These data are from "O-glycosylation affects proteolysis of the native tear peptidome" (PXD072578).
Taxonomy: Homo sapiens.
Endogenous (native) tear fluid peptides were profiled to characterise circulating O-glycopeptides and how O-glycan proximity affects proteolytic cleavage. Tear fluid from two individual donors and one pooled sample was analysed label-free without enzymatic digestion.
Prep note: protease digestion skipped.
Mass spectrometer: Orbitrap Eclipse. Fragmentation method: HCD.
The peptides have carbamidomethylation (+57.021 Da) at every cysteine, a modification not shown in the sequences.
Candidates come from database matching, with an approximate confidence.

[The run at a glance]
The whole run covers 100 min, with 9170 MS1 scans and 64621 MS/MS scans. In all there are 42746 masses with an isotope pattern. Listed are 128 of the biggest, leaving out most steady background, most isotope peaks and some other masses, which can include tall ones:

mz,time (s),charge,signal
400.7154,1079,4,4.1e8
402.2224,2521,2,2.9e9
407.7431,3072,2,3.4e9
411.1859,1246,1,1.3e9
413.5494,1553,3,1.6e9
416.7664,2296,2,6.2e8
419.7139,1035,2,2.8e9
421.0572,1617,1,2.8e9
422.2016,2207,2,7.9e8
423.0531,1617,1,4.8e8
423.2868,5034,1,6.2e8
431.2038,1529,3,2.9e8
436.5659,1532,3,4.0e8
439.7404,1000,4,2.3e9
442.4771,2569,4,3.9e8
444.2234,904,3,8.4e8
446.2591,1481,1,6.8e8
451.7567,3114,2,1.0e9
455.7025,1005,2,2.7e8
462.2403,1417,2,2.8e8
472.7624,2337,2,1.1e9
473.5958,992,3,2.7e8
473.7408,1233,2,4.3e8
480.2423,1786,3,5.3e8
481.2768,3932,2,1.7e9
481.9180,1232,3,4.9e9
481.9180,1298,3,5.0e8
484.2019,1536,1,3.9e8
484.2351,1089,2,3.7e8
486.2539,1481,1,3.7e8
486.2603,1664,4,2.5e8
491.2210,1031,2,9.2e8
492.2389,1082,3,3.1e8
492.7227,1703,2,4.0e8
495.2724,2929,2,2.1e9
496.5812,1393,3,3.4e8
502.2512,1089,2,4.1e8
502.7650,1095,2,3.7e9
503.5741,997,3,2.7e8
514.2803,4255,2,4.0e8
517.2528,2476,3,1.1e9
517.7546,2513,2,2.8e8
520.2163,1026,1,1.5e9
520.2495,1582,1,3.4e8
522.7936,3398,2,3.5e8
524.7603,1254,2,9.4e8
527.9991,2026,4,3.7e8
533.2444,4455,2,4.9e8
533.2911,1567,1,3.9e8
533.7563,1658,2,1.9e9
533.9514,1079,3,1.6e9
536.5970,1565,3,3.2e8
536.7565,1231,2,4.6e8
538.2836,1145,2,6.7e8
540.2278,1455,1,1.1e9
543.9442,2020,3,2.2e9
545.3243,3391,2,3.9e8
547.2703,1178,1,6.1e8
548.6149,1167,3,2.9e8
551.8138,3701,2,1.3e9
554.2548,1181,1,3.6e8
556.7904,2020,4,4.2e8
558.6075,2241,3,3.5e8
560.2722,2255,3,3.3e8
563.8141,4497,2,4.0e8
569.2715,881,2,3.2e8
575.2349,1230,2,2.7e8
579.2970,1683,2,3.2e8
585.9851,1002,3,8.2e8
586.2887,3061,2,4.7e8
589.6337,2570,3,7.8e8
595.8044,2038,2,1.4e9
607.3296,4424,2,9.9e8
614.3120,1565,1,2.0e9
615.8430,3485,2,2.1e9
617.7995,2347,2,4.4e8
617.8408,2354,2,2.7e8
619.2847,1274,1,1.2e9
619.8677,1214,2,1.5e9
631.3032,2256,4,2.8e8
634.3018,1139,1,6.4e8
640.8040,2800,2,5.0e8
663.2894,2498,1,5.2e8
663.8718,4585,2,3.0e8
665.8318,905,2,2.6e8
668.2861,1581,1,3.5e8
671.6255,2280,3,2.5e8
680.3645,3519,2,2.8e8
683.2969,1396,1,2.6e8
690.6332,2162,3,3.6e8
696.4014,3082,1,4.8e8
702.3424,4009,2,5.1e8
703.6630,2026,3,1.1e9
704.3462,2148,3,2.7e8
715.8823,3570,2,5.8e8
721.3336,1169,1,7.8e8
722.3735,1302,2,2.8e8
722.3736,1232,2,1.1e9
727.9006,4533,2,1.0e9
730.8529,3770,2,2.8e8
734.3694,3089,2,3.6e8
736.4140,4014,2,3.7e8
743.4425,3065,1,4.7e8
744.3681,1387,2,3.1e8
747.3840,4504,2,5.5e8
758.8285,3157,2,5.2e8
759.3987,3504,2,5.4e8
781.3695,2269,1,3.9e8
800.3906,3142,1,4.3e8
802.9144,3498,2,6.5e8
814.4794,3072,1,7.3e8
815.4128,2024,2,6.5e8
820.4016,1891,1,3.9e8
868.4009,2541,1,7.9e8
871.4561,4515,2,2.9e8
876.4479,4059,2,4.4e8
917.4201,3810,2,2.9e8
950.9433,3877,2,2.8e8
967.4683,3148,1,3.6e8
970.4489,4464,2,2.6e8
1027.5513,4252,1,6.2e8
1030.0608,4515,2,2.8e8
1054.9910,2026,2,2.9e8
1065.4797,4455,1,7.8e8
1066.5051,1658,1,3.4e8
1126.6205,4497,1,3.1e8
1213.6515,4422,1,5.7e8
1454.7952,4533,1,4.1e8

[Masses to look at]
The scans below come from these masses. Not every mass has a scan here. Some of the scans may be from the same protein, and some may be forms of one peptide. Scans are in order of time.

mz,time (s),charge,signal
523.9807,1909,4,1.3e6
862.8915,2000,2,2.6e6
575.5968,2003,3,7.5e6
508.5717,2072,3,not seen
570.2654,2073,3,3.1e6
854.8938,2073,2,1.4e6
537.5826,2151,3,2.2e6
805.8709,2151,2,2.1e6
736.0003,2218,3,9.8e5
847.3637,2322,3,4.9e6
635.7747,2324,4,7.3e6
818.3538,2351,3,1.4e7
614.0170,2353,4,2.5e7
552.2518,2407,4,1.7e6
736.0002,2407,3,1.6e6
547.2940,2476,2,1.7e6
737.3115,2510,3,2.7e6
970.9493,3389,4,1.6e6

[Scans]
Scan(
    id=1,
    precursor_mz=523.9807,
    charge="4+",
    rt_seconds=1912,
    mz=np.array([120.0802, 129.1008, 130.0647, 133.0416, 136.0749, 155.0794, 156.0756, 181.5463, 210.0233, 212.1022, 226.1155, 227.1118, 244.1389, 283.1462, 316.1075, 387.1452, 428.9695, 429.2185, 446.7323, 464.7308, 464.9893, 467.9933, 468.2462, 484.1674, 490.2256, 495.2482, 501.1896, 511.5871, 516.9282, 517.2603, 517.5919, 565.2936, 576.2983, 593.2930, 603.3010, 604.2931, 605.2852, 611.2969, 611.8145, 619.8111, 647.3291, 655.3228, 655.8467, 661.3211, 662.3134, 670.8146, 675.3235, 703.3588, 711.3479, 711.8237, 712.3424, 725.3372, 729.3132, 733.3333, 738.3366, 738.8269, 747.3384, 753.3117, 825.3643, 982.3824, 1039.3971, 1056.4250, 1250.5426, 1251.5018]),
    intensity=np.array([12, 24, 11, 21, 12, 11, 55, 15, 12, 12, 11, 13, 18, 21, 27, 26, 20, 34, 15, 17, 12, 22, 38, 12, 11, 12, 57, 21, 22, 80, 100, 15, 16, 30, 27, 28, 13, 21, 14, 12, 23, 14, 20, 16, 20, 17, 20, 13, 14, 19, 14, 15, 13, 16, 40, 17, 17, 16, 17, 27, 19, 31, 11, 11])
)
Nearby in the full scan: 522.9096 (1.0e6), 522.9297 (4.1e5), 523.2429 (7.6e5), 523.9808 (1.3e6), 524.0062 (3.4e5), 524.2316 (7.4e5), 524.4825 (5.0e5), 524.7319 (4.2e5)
Candidates, best first:
1. SRYWCNDGKTPGAVNACH | 0.99
Source protein: Lysozyme C (LYZ, P61626)
Fragment assignments: 133.0416 [C(cam) immonium], 136.0749 [Y immonium], 156.0756 [y1], 227.1118 [b2-NH3], 244.1389 [b2], 316.1075 [y2], 387.1452 [y3], 484.1674 [y4-NH3], 501.1896 [y4], 593.2930 [b4], 670.8146 [y13^2], 711.8237 [b12^2], 738.3366 [b13-H2O^2], 738.8269 [b13-NH3^2], 747.3384 [b13^2], 753.3117 [b5], 825.3643 [y8], 982.3824 [b7], 1039.3971 [b8], 1250.5426 [b10-H2O], 1251.5018 [b10-NH3]

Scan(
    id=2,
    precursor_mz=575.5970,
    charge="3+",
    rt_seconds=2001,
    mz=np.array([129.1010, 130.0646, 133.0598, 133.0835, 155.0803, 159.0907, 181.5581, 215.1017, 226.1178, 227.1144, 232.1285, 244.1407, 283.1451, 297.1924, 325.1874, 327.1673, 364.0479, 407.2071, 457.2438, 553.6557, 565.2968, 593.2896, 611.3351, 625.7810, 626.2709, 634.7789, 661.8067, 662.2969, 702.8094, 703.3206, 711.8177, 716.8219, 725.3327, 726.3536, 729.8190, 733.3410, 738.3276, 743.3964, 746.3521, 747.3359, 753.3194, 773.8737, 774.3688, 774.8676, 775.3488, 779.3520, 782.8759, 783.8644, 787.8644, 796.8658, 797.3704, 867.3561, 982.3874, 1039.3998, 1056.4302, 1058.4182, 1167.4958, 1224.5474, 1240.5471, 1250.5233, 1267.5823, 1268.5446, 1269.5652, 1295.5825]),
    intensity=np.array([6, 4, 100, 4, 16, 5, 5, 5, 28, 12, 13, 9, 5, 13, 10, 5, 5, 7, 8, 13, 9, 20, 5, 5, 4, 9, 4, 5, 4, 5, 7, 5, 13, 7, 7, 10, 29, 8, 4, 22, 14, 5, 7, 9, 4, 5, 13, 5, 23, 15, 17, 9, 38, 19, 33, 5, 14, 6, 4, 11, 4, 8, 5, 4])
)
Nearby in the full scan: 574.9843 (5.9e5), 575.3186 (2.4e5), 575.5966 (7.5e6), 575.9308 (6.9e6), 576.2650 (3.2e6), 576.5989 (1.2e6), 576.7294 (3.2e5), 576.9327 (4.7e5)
Compared with scan 1, this peptide measures about 368.12 Da lighter. Shared peaks include that scan's b2, b4, b5, b7, b8, b12^2 and b13^2. Shifted by that mass: that scan's y4 to 133.0598 (y1 here), y8 to 457.2438 (y5 here).
Candidates, best first:
1. SRYWCNDGKTPGAVN | 0.99
Source protein: Lysozyme C (LYZ, P61626)
Fragment assignments: 133.0598 [y1], 155.0803 [int. PG], 159.0907 [W immonium], 215.1017 [y2-NH3], 226.1178 [int. PGA], 227.1144 [b2-NH3], 232.1285 [y2], 244.1407 [b2], 325.1874 [int. PGAV], 327.1673 [int. TPGA], 407.2071 [b3], 457.2438 [y5], 593.2896 [b4], 625.7810 [b10-H2O^2], 626.2709 [b10-NH3^2], 634.7789 [b10^2], 702.8094 [b12-H2O^2], 711.8177 [b12^2], 738.3276 [b13-H2O^2], 743.3964 [y8], 747.3359 [b13^2], 753.3194 [b5], 787.8644 [b14-H2O^2], 796.8658 [b14^2], 797.3704 [b14^2 iso1], 867.3561 [b6], 982.3874 [b7], 1039.3998 [b8], 1167.4958 [b9], 1240.5471 [a10], 1250.5233 [b10-H2O], 1268.5446 [b10]

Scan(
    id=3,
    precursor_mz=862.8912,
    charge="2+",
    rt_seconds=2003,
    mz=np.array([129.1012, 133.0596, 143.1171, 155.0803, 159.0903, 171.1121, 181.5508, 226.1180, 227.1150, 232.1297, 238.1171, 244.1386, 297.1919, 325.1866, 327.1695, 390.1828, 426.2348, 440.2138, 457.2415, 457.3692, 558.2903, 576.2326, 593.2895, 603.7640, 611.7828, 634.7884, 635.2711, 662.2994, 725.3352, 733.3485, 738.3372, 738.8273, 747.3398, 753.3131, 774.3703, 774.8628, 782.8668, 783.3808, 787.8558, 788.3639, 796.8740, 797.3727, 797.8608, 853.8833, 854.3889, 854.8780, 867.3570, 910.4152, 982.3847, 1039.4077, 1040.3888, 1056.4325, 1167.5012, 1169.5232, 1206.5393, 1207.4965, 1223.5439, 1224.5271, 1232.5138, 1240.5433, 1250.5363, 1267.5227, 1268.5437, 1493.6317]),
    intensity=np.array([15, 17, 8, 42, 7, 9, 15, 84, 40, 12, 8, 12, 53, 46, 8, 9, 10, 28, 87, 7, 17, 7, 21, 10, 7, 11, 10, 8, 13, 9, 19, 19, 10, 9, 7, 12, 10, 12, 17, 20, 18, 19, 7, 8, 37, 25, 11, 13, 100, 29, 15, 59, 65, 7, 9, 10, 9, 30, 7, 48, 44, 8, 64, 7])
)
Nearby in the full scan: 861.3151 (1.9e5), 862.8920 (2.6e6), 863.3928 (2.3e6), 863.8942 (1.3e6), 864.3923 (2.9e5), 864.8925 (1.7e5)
The same neutral mass as scan 2, at another charge and at about the same time. Shared peaks include that scan's b9, b10, b10^2, b13^2, b14^2, y1, y2 and y5.
Candidates, best first:
1. SRYWCNDGKTPGAVN | 0.99
Source protein: Lysozyme C (LYZ, P61626)
Fragment assignments: 133.0596 [y1], 143.1171 [int. AV-CO], 155.0803 [int. PG], 159.0903 [W immonium], 171.1121 [int. AV], 226.1180 [int. PGA], 227.1150 [b2-NH3], 232.1297 [y2], 244.1386 [b2], 325.1866 [int. PGAV], 327.1695 [int. TPGA], 390.1828 [b3-NH3], 440.2138 [y5-NH3], 457.2415 [y5], 558.2903 [y6], 593.2895 [b4], 634.7884 [b10^2], 738.3372 [b13-H2O^2], 738.8273 [b13-NH3^2], 747.3398 [b13^2], 753.3131 [b5], 787.8558 [b14-H2O^2], 788.3639 [b14-NH3^2], 796.8740 [b14^2], 797.3727 [b14^2 iso1], 853.8833 [p-H2O^2], 854.3889 [p-NH3^2], 867.3570 [b6], 982.3847 [b7], 1039.4077 [b8], 1167.5012 [b9], 1250.5363 [b10-H2O], 1268.5437 [b10], 1493.6317 [b13]

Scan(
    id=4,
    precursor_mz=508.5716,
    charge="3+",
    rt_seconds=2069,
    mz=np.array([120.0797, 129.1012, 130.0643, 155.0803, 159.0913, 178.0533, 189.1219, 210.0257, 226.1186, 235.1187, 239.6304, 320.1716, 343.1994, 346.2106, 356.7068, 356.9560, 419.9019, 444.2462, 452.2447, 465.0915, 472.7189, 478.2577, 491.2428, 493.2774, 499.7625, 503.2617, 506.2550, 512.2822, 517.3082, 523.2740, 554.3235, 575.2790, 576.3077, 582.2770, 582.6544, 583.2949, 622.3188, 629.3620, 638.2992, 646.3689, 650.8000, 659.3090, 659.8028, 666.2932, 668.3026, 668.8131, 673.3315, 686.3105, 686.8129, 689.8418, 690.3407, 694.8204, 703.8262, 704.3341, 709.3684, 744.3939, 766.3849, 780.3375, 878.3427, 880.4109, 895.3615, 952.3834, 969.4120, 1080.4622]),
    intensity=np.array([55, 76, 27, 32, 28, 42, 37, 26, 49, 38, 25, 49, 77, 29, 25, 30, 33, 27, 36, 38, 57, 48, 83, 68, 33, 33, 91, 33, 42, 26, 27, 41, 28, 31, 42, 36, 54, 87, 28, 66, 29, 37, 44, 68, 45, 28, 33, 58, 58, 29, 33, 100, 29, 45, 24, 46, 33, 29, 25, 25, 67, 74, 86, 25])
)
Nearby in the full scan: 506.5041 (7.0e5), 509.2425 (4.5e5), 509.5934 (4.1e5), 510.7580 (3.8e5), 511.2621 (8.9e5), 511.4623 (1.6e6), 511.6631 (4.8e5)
Candidates, best first:
1. RYWCNDGKTPGAV | 0.99
Source protein: Lysozyme C (LYZ, P61626)
Fragment assignments: 159.0913 [W immonium], 189.1219 [y2], 226.1186 [int. PGA], 320.1716 [b2], 343.1994 [y4], 444.2462 [y5], 478.2577 [a3], 506.2550 [b3], 554.3235 [y6-H2O], 629.3620 [y7], 659.3090 [b11-H2O^2], 659.8028 [b11-NH3^2], 666.2932 [b4], 668.3026 [b11^2], 694.8204 [b12-H2O^2], 703.8262 [b12^2], 704.3341 [b12^2 iso1], 744.3939 [y8], 780.3375 [b5], 878.3427 [b6-NH3], 895.3615 [b6], 952.3834 [b7], 1080.4622 [b8]

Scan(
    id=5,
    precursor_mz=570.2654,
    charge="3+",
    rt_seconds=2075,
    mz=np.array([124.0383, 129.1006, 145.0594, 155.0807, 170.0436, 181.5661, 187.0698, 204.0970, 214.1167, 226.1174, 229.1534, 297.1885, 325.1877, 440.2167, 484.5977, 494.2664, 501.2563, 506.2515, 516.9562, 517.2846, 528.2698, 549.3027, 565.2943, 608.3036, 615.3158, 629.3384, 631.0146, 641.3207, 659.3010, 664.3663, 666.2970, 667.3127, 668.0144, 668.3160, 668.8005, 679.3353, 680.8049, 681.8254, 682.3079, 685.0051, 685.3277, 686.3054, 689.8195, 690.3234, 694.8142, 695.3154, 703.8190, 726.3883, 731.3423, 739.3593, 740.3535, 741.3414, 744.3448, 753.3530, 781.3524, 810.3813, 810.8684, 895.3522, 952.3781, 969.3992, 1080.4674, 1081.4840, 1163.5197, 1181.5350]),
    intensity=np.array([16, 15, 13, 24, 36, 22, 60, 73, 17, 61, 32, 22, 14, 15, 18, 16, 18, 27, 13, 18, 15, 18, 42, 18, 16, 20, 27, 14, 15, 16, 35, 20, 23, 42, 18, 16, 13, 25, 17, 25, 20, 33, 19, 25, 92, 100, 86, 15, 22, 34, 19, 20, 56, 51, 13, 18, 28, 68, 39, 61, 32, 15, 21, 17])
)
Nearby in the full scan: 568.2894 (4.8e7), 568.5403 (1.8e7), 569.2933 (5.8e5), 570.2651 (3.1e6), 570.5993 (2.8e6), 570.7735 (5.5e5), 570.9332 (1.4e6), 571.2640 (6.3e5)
Against scan 4, this peptide measures about 185.08 Da heavier. Shared peaks include scan 4's b3, b6, b7, b8 and b12^2.
Candidates, best first:
1. RYWCNDGKTPGAVNA | 0.99
Source protein: Lysozyme C (LYZ, P61626)
Fragment assignments: 155.0807 [int. PG], 187.0698 [y2-NH3], 204.0970 [y2], 214.1167 [int. VN], 226.1174 [int. PGA], 325.1877 [int. PGAV], 506.2515 [b3], 659.3010 [b11-H2O^2], 686.3054 [y13-H2O^2], 694.8142 [b12-H2O^2], 695.3154 [y13^2], 703.8190 [b12^2], 744.3448 [b13-H2O^2], 753.3530 [b13^2], 810.3813 [b14^2], 895.3522 [b6], 952.3781 [b7], 1080.4674 [b8], 1163.5197 [b9-H2O]

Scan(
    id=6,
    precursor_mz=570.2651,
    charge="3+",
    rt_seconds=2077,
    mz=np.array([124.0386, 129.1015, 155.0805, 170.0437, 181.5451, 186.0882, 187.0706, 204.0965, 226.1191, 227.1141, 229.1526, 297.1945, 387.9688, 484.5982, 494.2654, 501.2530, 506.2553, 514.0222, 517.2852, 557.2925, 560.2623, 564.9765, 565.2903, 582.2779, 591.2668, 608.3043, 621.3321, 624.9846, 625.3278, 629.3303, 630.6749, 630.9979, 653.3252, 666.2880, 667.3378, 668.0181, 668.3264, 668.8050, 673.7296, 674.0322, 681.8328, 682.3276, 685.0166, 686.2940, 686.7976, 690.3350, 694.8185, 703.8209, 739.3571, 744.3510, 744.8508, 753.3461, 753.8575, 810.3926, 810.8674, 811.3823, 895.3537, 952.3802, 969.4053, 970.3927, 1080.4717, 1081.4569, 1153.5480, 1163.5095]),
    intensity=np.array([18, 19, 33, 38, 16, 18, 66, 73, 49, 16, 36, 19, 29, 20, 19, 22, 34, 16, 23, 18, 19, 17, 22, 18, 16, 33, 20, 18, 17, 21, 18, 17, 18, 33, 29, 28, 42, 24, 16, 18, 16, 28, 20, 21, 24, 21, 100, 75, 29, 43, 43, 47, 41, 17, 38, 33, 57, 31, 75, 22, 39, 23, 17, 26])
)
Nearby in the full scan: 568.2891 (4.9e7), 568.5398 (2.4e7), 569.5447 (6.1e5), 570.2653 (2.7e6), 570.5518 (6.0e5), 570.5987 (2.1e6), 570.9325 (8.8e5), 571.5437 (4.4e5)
Same precursor as scan 5 and at about the same time. The peaks in common include scan 5's b3, b6, b7, b8, b12^2, b13^2, b14^2 and y2.
Candidates, best first:
1. RYWCNDGKTPGAVNA | 0.99
Source protein: Lysozyme C (LYZ, P61626)
Fragment assignments: 186.0882 [y2-H2O], 187.0706 [y2-NH3], 204.0965 [y2], 226.1191 [int. PGA], 506.2553 [b3], 591.2668 [b9^2], 629.3303 [y7], 666.2880 [b4], 686.7976 [y13-NH3^2], 694.8185 [b12-H2O^2], 703.8209 [b12^2], 744.3510 [b13-H2O^2], 744.8508 [b13-NH3^2], 753.3461 [b13^2], 810.3926 [b14^2], 895.3537 [b6], 952.3802 [b7], 1080.4717 [b8], 1163.5095 [b9-H2O]

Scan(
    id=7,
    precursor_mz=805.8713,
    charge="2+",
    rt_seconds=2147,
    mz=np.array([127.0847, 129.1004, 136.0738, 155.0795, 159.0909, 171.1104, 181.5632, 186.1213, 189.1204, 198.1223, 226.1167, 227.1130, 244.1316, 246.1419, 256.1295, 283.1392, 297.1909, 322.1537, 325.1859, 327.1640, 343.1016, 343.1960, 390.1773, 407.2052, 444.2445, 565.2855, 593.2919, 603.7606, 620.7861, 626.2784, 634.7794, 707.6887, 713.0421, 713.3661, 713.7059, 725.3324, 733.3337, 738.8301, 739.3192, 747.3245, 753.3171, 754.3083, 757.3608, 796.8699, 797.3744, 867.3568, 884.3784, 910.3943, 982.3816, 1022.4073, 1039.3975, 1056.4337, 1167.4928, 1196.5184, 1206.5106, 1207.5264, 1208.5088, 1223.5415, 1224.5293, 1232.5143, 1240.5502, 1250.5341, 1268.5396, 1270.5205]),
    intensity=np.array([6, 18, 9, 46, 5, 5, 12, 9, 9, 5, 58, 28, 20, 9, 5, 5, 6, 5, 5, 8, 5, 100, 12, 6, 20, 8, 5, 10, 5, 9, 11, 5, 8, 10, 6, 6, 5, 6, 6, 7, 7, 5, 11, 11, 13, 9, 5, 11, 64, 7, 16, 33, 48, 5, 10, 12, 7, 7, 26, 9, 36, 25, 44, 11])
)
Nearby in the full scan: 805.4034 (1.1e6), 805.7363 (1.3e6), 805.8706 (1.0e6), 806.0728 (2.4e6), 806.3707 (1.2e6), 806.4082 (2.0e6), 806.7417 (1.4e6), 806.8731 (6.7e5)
Compared with scan 4, the neutral mass is about 87.04 Da heavier. The peaks in common include that scan's y2, y4 and y5. Shifted by that mass: scan 4's b2 to 407.2052 (b3 here), b3 to 593.2919 (b4 here), b4 to 753.3171 (b5 here), b5 to 867.3568 (b6 here), b6 to 982.3816 (b7 here).
Candidates, best first:
1. SRYWCNDGKTPGAV | 0.99
Source protein: Lysozyme C (LYZ, P61626)
Fragment assignments: 127.0847 [int. PG-CO], 136.0738 [Y immonium], 155.0795 [int. PG], 159.0909 [W immonium], 171.1104 [y2-H2O], 186.1213 [int. GK], 189.1204 [y2], 226.1167 [int. PGA], 227.1130 [b2-NH3], 246.1419 [y3], 256.1295 [int. TPG], 325.1859 [y4-H2O], 327.1640 [int. TPGA], 343.1960 [y4], 390.1773 [b3-NH3], 407.2052 [b3], 444.2445 [y5], 565.2855 [a4], 593.2919 [b4], 634.7794 [b10^2], 738.8301 [b13-NH3^2], 747.3245 [b13^2], 753.3171 [b5], 796.8699 [p-H2O^2], 797.3744 [p-NH3^2], 867.3568 [b6], 982.3816 [b7], 1039.3975 [b8], 1167.4928 [b9], 1240.5502 [a10], 1250.5341 [b10-H2O], 1268.5396 [b10]

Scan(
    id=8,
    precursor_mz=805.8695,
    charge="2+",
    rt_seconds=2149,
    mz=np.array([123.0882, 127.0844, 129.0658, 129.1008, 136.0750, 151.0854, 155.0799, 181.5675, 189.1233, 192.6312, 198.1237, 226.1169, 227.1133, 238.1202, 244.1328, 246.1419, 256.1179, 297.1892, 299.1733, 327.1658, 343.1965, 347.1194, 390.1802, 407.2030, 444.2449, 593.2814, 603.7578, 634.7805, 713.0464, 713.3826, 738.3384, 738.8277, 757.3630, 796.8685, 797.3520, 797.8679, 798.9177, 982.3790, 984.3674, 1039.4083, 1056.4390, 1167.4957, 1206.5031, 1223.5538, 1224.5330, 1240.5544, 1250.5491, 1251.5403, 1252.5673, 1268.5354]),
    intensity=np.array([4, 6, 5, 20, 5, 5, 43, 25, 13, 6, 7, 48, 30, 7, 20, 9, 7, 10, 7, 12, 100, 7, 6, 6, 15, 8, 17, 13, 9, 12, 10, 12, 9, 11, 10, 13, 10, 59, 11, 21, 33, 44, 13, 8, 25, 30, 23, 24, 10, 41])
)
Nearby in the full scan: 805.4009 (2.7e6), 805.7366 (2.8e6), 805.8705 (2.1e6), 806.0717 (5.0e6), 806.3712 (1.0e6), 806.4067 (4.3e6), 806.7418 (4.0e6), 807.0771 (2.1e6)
Same precursor as scan 7 and at about the same time. Recurring here: that scan's b8, b9, b10, b10^2, y2, y3, y4 and y5.
Candidates, best first:
1. SRYWCNDGKTPGAV | 0.99
Source protein: Lysozyme C (LYZ, P61626)
Fragment assignments: 129.0658 [int. GA], 136.0750 [Y immonium], 155.0799 [int. PG], 189.1233 [y2], 226.1169 [int. PGA], 227.1133 [b2-NH3], 246.1419 [y3], 327.1658 [int. TPGA], 343.1965 [y4], 390.1802 [b3-NH3], 407.2030 [b3], 444.2449 [y5], 593.2814 [b4], 634.7805 [b10^2], 738.8277 [b13-NH3^2], 796.8685 [p-H2O^2], 797.3520 [p-NH3^2], 982.3790 [b7], 1039.4083 [b8], 1167.4957 [b9], 1240.5544 [a10], 1250.5491 [b10-H2O], 1268.5354 [b10]

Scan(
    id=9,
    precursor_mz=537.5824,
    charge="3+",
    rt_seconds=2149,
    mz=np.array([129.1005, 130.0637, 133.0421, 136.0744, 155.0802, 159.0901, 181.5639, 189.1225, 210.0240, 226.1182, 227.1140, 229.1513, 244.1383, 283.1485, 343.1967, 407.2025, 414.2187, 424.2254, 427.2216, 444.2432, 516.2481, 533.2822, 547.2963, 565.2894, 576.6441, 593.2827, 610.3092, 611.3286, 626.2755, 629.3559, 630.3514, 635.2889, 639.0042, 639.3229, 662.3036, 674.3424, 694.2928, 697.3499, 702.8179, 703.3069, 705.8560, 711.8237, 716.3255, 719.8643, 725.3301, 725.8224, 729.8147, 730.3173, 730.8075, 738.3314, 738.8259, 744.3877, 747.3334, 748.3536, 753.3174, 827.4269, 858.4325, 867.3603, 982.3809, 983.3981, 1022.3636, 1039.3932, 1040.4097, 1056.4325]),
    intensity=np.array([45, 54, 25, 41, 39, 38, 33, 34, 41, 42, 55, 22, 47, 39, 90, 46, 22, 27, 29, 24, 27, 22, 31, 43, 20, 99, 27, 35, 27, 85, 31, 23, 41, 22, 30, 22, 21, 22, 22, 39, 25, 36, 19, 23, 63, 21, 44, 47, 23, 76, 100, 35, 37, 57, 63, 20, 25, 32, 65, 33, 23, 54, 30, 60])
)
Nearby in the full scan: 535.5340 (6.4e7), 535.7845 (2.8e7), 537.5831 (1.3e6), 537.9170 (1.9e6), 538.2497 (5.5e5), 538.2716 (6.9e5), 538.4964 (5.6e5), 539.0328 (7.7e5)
Same neutral mass as scan 8, at another charge and at about the same time. The peaks in common include that scan's b3, b4, b7, b8, y2, y4 and y5.
Candidates, best first:
1. SRYWCNDGKTPGAV | 0.99
Source protein: Lysozyme C (LYZ, P61626)
Fragment assignments: 133.0421 [C(cam) immonium], 136.0744 [Y immonium], 155.0802 [int. PG], 159.0901 [W immonium], 189.1225 [y2], 226.1182 [int. PGA], 227.1140 [b2-NH3], 244.1383 [b2], 343.1967 [y4], 407.2025 [b3], 444.2432 [y5], 565.2894 [a4], 593.2827 [b4], 629.3559 [y7], 702.8179 [b12-H2O^2], 703.3069 [b12-NH3^2], 711.8237 [b12^2], 738.3314 [b13-H2O^2], 738.8259 [b13-NH3^2], 744.3877 [y8], 747.3334 [b13^2], 753.3174 [b5], 858.4325 [y9], 867.3603 [b6], 982.3809 [b7], 1022.3636 [b8-NH3], 1039.3932 [b8]

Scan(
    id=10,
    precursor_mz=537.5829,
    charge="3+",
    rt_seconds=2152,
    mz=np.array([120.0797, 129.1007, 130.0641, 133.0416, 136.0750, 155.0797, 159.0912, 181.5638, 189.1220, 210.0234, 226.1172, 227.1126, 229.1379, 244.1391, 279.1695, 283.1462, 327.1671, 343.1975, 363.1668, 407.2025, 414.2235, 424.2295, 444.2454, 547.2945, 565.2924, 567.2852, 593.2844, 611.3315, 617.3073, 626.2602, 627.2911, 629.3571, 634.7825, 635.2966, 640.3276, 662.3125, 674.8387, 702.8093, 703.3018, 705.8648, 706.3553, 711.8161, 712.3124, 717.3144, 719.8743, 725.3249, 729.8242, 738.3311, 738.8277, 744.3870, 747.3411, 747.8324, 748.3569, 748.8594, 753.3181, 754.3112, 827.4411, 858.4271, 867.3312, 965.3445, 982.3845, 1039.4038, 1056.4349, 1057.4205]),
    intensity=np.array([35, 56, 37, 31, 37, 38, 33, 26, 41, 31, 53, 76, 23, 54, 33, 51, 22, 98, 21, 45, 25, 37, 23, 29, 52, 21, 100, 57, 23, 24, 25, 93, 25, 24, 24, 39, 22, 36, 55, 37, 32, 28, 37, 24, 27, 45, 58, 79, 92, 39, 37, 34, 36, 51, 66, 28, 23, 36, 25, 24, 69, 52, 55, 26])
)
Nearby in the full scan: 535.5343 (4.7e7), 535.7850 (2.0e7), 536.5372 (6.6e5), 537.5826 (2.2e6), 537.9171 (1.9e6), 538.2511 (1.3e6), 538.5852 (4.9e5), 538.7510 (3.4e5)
Same neutral mass as scan 7, at another charge and at about the same time. Recurring here: that scan's b5, b7, b8, b10^2, b13^2, y2, y4 and y5.
Candidates, best first:
1. SRYWCNDGKTPGAV | 0.99
Source protein: Lysozyme C (LYZ, P61626)
Fragment assignments: 133.0416 [C(cam) immonium], 136.0750 [Y immonium], 155.0797 [int. PG], 159.0912 [W immonium], 189.1220 [y2], 226.1172 [int. PGA], 227.1126 [b2-NH3], 244.1391 [b2], 327.1671 [int. TPGA], 343.1975 [y4], 407.2025 [b3], 444.2454 [y5], 593.2844 [b4], 626.2602 [b10-NH3^2], 629.3571 [y7], 634.7825 [b10^2], 702.8093 [b12-H2O^2], 703.3018 [b12-NH3^2], 711.8161 [b12^2], 712.3124 [b12^2 iso1], 738.3311 [b13-H2O^2], 738.8277 [b13-NH3^2], 744.3870 [y8], 747.3411 [b13^2], 753.3181 [b5], 858.4271 [y9], 965.3445 [b7-NH3], 982.3845 [b7], 1039.4038 [b8]

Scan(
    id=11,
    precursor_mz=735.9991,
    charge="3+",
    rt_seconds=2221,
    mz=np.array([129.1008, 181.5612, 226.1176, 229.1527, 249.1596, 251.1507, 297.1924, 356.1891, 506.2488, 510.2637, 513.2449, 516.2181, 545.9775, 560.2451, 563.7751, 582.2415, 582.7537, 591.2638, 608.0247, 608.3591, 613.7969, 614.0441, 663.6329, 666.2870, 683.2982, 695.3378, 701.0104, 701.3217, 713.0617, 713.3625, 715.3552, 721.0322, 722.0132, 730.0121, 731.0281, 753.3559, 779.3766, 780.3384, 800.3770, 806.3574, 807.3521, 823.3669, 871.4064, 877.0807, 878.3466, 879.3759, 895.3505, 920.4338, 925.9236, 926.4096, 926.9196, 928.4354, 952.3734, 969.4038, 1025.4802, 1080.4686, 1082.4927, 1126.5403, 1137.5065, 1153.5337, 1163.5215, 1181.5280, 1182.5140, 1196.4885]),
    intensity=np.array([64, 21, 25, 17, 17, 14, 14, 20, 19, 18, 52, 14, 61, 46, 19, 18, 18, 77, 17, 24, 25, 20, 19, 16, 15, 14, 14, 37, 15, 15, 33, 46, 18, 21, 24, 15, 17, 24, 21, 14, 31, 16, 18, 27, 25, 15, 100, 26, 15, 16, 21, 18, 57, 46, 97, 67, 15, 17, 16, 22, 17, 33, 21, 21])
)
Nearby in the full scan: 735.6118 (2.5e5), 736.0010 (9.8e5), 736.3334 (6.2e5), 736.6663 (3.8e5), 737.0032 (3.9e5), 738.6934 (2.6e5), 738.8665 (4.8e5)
Against scan 5, this peptide measures about 497.20 Da heavier. Recurring here: scan 5's b3, b6, b7, b8 and b13^2.
Candidates, best first:
1. RYWCNDGKTPGAVNACHLS | 0.99
Source protein: Lysozyme C (LYZ, P61626)
Fragment assignments: 226.1176 [int. PGA], 251.1507 [int. HL], 356.1891 [y3], 506.2488 [b3], 513.2449 [y10^2], 516.2181 [y4], 563.7751 [y11^2], 582.7537 [b9-NH3^2], 591.2638 [b9^2], 666.2870 [b4], 683.2982 [y6-H2O], 730.0121 [p-H2O^3], 753.3559 [b13^2], 780.3384 [b5], 800.3770 [y7], 871.4064 [y8], 895.3505 [b6], 925.9236 [b16^2], 928.4354 [y9], 952.3734 [b7], 1025.4802 [y10], 1080.4686 [b8], 1126.5403 [y11], 1163.5215 [b9-H2O], 1181.5280 [b9]

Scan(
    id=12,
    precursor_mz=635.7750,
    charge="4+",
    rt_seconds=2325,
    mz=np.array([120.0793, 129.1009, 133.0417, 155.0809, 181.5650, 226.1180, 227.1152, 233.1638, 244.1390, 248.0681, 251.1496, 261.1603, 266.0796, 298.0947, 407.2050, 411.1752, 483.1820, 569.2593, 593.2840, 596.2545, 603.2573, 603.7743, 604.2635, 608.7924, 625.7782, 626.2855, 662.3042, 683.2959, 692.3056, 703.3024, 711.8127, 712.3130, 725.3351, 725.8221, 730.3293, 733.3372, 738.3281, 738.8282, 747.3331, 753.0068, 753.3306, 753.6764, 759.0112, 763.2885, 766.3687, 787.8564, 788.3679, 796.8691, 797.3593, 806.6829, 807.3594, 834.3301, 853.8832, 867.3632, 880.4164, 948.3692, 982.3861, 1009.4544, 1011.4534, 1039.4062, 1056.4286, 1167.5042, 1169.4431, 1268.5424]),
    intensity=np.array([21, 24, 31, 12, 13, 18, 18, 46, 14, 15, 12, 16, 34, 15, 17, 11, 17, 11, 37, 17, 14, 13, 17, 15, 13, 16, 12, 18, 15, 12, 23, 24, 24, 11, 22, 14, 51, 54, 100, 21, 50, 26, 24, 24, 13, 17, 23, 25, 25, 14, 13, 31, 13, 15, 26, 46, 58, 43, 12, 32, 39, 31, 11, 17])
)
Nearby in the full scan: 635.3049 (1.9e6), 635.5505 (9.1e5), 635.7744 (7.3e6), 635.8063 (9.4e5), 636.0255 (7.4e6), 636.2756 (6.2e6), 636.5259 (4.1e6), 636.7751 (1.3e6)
Relative to scan 1, the neutral mass is about 447.18 Da heavier. Recurring here: scan 1's b2, b4, b7, b8, b12^2 and b13^2. Moved by the same mass: that scan's y1 to 603.2573 (y5 here), y2 to 763.2885 (y6 here), y3 to 834.3301 (y7 here), y4 to 948.3692 (y8 here).
Candidates, best first:
1. SRYWCNDGKTPGAVNACHLSCS | 0.99
Source protein: Lysozyme C (LYZ, P61626)
Fragment assignments: 133.0417 [C(cam) immonium], 155.0809 [int. PG], 226.1180 [int. PGA], 227.1152 [b2-NH3], 244.1390 [b2], 248.0681 [y2-H2O], 251.1496 [int. HL], 266.0796 [y2], 407.2050 [b3], 483.1820 [b7-NH3^2], 593.2840 [b4], 603.2573 [y5], 625.7782 [b10-H2O^2], 626.2855 [b10-H2O^2 iso1], 692.3056 [b18^3], 703.3024 [b12-NH3^2], 711.8127 [b12^2], 712.3130 [b12^2 iso1], 738.3281 [b13-H2O^2], 738.8282 [b13-NH3^2], 747.3331 [b13^2], 759.0112 [b20^3], 763.2885 [y6], 787.8564 [b14-H2O^2], 796.8691 [b14^2], 834.3301 [y7], 853.8832 [b15^2], 867.3632 [b6], 948.3692 [y8], 982.3861 [b7], 1039.4062 [b8], 1167.5042 [b9], 1268.5424 [b10]

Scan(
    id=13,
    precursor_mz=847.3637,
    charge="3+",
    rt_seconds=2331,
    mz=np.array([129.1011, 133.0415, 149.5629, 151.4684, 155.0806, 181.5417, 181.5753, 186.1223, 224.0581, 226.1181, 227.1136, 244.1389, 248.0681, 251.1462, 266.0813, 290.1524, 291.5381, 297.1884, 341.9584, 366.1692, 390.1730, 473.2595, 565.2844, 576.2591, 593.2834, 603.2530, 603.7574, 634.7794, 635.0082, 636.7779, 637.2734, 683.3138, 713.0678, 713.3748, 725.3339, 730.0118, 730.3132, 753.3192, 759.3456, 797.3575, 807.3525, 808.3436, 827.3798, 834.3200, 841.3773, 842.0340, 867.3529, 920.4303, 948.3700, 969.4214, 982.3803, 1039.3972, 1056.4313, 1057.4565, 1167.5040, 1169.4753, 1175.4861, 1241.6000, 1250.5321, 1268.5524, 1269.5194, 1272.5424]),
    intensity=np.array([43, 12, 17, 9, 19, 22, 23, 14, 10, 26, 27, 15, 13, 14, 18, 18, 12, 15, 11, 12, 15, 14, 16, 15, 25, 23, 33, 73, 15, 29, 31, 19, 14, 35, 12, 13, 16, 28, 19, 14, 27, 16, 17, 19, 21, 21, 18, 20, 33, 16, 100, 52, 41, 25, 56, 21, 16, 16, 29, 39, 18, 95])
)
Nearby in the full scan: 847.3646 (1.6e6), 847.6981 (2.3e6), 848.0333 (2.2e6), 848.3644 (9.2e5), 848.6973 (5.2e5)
Same neutral mass as scan 12, at another charge and at about the same time. The peaks in common include that scan's b7, b8, b9, b10, y2, y5, y7 and y8.
Candidates, best first:
1. SRYWCNDGKTPGAVNACHLSCS | 0.99
Source protein: Lysozyme C (LYZ, P61626)
Fragment assignments: 133.0415 [C(cam) immonium], 155.0806 [int. PG], 186.1223 [int. GK], 226.1181 [int. PGA], 227.1136 [b2-NH3], 244.1389 [b2], 248.0681 [y2-H2O], 266.0813 [y2], 390.1730 [b3-NH3], 565.2844 [a4], 576.2591 [b4-NH3], 593.2834 [b4], 603.2530 [y5], 634.7794 [b10^2], 636.7779 [y12^2], 683.3138 [b11^2], 753.3192 [b5], 834.3200 [y7], 841.3773 [p-H2O^3], 867.3529 [b6], 948.3700 [y8], 969.4214 [b17^2], 982.3803 [b7], 1039.3972 [b8], 1167.5040 [b9], 1175.4861 [y11], 1250.5321 [b10-H2O], 1268.5524 [b10], 1272.5424 [y12]

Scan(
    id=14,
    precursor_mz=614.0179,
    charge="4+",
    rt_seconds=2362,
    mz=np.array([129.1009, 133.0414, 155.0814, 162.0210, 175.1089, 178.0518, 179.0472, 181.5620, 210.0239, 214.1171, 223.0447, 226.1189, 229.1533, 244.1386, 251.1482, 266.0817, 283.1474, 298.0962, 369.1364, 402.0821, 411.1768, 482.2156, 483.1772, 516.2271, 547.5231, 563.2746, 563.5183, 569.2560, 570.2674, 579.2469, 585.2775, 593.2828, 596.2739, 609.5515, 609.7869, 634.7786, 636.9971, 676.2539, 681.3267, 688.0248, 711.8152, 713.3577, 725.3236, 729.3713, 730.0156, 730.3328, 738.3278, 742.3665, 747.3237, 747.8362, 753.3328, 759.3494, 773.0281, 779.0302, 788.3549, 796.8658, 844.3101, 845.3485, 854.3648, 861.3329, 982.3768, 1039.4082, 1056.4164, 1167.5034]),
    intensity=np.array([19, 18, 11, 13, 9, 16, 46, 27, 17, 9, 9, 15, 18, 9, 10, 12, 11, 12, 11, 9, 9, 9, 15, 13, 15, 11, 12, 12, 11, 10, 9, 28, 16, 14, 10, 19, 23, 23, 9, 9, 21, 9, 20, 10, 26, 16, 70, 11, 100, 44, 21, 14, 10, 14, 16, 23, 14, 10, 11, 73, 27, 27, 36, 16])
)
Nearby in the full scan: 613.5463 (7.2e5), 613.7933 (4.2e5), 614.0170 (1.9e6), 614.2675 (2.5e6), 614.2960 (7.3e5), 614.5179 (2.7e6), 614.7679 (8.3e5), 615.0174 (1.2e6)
Relative to scan 13, this peptide measures about 87.03 Da lighter. Shared peaks include scan 13's b2, b4, b7, b8, b9 and b10^2. Moved by the same mass: scan 13's y5 to 516.2271 (y4 here), y8 to 861.3329 (y7 here).
Candidates, best first:
1. SRYWCNDGKTPGAVNACHLSC | 0.99
Source protein: Lysozyme C (LYZ, P61626)
Fragment assignments: 133.0414 [C(cam) immonium], 155.0814 [int. PG], 179.0472 [y1], 214.1171 [int. VN], 226.1189 [int. PGA], 244.1386 [b2], 251.1482 [int. HL], 266.0817 [y2], 298.0962 [int. CH], 369.1364 [int. ACH], 482.2156 [int. ACHL], 483.1772 [b7-NH3^2], 516.2271 [y4], 593.2828 [b4], 634.7786 [b10^2], 676.2539 [y5], 711.8152 [b12^2], 738.3278 [b13-H2O^2], 747.3237 [b13^2], 788.3549 [b14-NH3^2], 796.8658 [b14^2], 844.3101 [y7-NH3], 861.3329 [y7], 982.3768 [b7], 1039.4082 [b8], 1167.5034 [b9]

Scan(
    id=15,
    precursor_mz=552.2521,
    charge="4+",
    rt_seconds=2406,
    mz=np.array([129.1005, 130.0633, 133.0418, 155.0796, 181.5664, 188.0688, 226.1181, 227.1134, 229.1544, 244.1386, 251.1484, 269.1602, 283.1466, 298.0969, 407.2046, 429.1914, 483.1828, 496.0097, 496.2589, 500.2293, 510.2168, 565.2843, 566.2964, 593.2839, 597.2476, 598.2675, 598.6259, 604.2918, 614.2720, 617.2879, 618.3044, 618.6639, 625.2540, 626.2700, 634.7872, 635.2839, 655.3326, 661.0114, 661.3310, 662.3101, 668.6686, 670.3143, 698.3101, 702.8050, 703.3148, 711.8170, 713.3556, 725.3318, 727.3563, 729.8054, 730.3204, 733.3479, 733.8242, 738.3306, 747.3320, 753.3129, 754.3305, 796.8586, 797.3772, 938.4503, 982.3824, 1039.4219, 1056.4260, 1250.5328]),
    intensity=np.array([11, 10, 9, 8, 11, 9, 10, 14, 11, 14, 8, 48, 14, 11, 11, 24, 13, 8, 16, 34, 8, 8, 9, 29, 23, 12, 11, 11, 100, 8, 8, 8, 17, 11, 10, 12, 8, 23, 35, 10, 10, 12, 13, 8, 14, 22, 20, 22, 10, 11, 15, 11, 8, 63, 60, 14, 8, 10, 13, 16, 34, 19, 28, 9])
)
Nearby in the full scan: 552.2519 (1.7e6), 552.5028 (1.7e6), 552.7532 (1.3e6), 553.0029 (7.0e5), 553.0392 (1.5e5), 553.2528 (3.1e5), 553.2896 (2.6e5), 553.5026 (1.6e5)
Compared with scan 1, this peptide measures about 113.09 Da heavier. Recurring here: scan 1's b2, b4, b5, b7, b12^2 and b13^2. Shifted by that mass: scan 1's y1 to 269.1602 (y2 here), y2 to 429.1914 (y3 here), y3 to 500.2293 (y4 here), y4 to 614.2720 (y5 here), y8 to 938.4503 (y9 here).
Candidates, best first:
1. SRYWCNDGKTPGAVNACHL | 0.99
Source protein: Lysozyme C (LYZ, P61626)
Fragment assignments: 133.0418 [C(cam) immonium], 155.0796 [int. PG], 226.1181 [int. PGA], 227.1134 [b2-NH3], 244.1386 [b2], 251.1484 [y2-H2O], 269.1602 [y2], 298.0969 [int. CH], 407.2046 [b3], 429.1914 [y3], 483.1828 [b7-NH3^2], 500.2293 [y4], 565.2843 [a4], 593.2839 [b4], 597.2476 [y5-NH3], 604.2918 [y12-NH3^2], 614.2720 [y5], 626.2700 [b10-NH3^2], 702.8050 [b12-H2O^2], 711.8170 [b12^2], 727.3563 [y14^2], 738.3306 [b13-H2O^2], 747.3320 [b13^2], 753.3129 [b5], 796.8586 [b14^2], 938.4503 [y9], 982.3824 [b7], 1250.5328 [b10-H2O]

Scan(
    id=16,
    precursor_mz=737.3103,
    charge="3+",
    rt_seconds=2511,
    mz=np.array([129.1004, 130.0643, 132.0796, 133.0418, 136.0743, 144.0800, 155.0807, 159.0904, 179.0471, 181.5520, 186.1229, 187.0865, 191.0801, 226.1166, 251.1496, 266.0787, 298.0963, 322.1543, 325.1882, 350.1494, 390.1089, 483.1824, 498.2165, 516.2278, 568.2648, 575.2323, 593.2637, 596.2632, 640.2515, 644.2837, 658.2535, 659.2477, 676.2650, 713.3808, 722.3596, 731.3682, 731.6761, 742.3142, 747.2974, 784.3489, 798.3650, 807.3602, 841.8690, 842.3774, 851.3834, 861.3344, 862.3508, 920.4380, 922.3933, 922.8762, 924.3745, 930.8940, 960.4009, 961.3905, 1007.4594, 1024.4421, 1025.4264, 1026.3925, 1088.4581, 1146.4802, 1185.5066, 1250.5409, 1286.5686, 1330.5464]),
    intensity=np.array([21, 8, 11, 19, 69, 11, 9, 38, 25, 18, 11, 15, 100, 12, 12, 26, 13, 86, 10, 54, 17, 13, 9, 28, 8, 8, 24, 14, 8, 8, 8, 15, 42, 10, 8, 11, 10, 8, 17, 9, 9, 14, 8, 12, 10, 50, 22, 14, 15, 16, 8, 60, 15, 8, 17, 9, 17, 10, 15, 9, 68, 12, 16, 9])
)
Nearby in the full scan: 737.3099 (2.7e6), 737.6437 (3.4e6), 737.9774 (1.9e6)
Against scan 14, the neutral mass is about 243.13 Da lighter. Recurring here: scan 14's y1, y2, y4, y5 and y7. Shifted by that mass: scan 14's b4 to 350.1494 (b2 here), b9 to 924.3745 (b7 here).
Candidates, best first:
1. YWCNDGKTPGAVNACHLSC | 0.99
Source protein: Lysozyme C (LYZ, P61626)
Fragment assignments: 133.0418 [C(cam) immonium], 136.0743 [Y immonium], 155.0807 [int. PG], 159.0904 [W immonium], 179.0471 [y1], 186.1229 [int. GK], 251.1496 [int. HL], 266.0787 [y2], 298.0963 [int. CH], 322.1543 [a2], 325.1882 [int. PGAV], 350.1494 [b2], 390.1089 [int. CND], 498.2165 [y4-H2O], 516.2278 [y4], 593.2637 [y11^2], 658.2535 [y5-H2O], 676.2650 [y5], 747.2974 [y6], 841.8690 [y16-H2O^2], 842.3774 [y16-NH3^2], 861.3344 [y7], 922.3933 [y17-NH3^2], 924.3745 [b7], 930.8940 [y17^2], 960.4009 [y8], 1025.4264 [b8], 1088.4581 [y10], 1185.5066 [y11], 1250.5409 [b11], 1286.5686 [y12]

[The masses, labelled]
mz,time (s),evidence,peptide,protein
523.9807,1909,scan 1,SRYWCNDGKTPGAVNACH,LYZ
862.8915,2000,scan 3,SRYWCNDGKTPGAVN,LYZ
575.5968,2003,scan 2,SRYWCNDGKTPGAVN,LYZ
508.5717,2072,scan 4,RYWCNDGKTPGAV,LYZ
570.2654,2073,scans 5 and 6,RYWCNDGKTPGAVNA,LYZ
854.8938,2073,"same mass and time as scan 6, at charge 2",RYWCNDGKTPGAVNA,LYZ
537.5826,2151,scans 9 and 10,SRYWCNDGKTPGAV,LYZ
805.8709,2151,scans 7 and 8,SRYWCNDGKTPGAV,LYZ
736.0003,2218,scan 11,RYWCNDGKTPGAVNACHLS,LYZ
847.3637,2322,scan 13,SRYWCNDGKTPGAVNACHLSCS,LYZ
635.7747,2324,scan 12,SRYWCNDGKTPGAVNACHLSCS,LYZ
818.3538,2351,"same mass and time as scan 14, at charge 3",SRYWCNDGKTPGAVNACHLSC,LYZ
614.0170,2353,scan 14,SRYWCNDGKTPGAVNACHLSC,LYZ
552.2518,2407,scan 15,SRYWCNDGKTPGAVNACHL,LYZ
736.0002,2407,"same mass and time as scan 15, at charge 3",SRYWCNDGKTPGAVNACHL,LYZ
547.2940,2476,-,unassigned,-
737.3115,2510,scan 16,YWCNDGKTPGAVNACHLSC,LYZ
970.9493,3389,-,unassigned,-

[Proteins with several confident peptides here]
- Scans 1, 2, 3, 4, 5, 6, 7, 8, 9, 10, 11, 12, 13, 14, 15 and 16: 10 peptides of Lysozyme C (LYZ, P61626). These scans cover residues 79-100 of its 148 residues.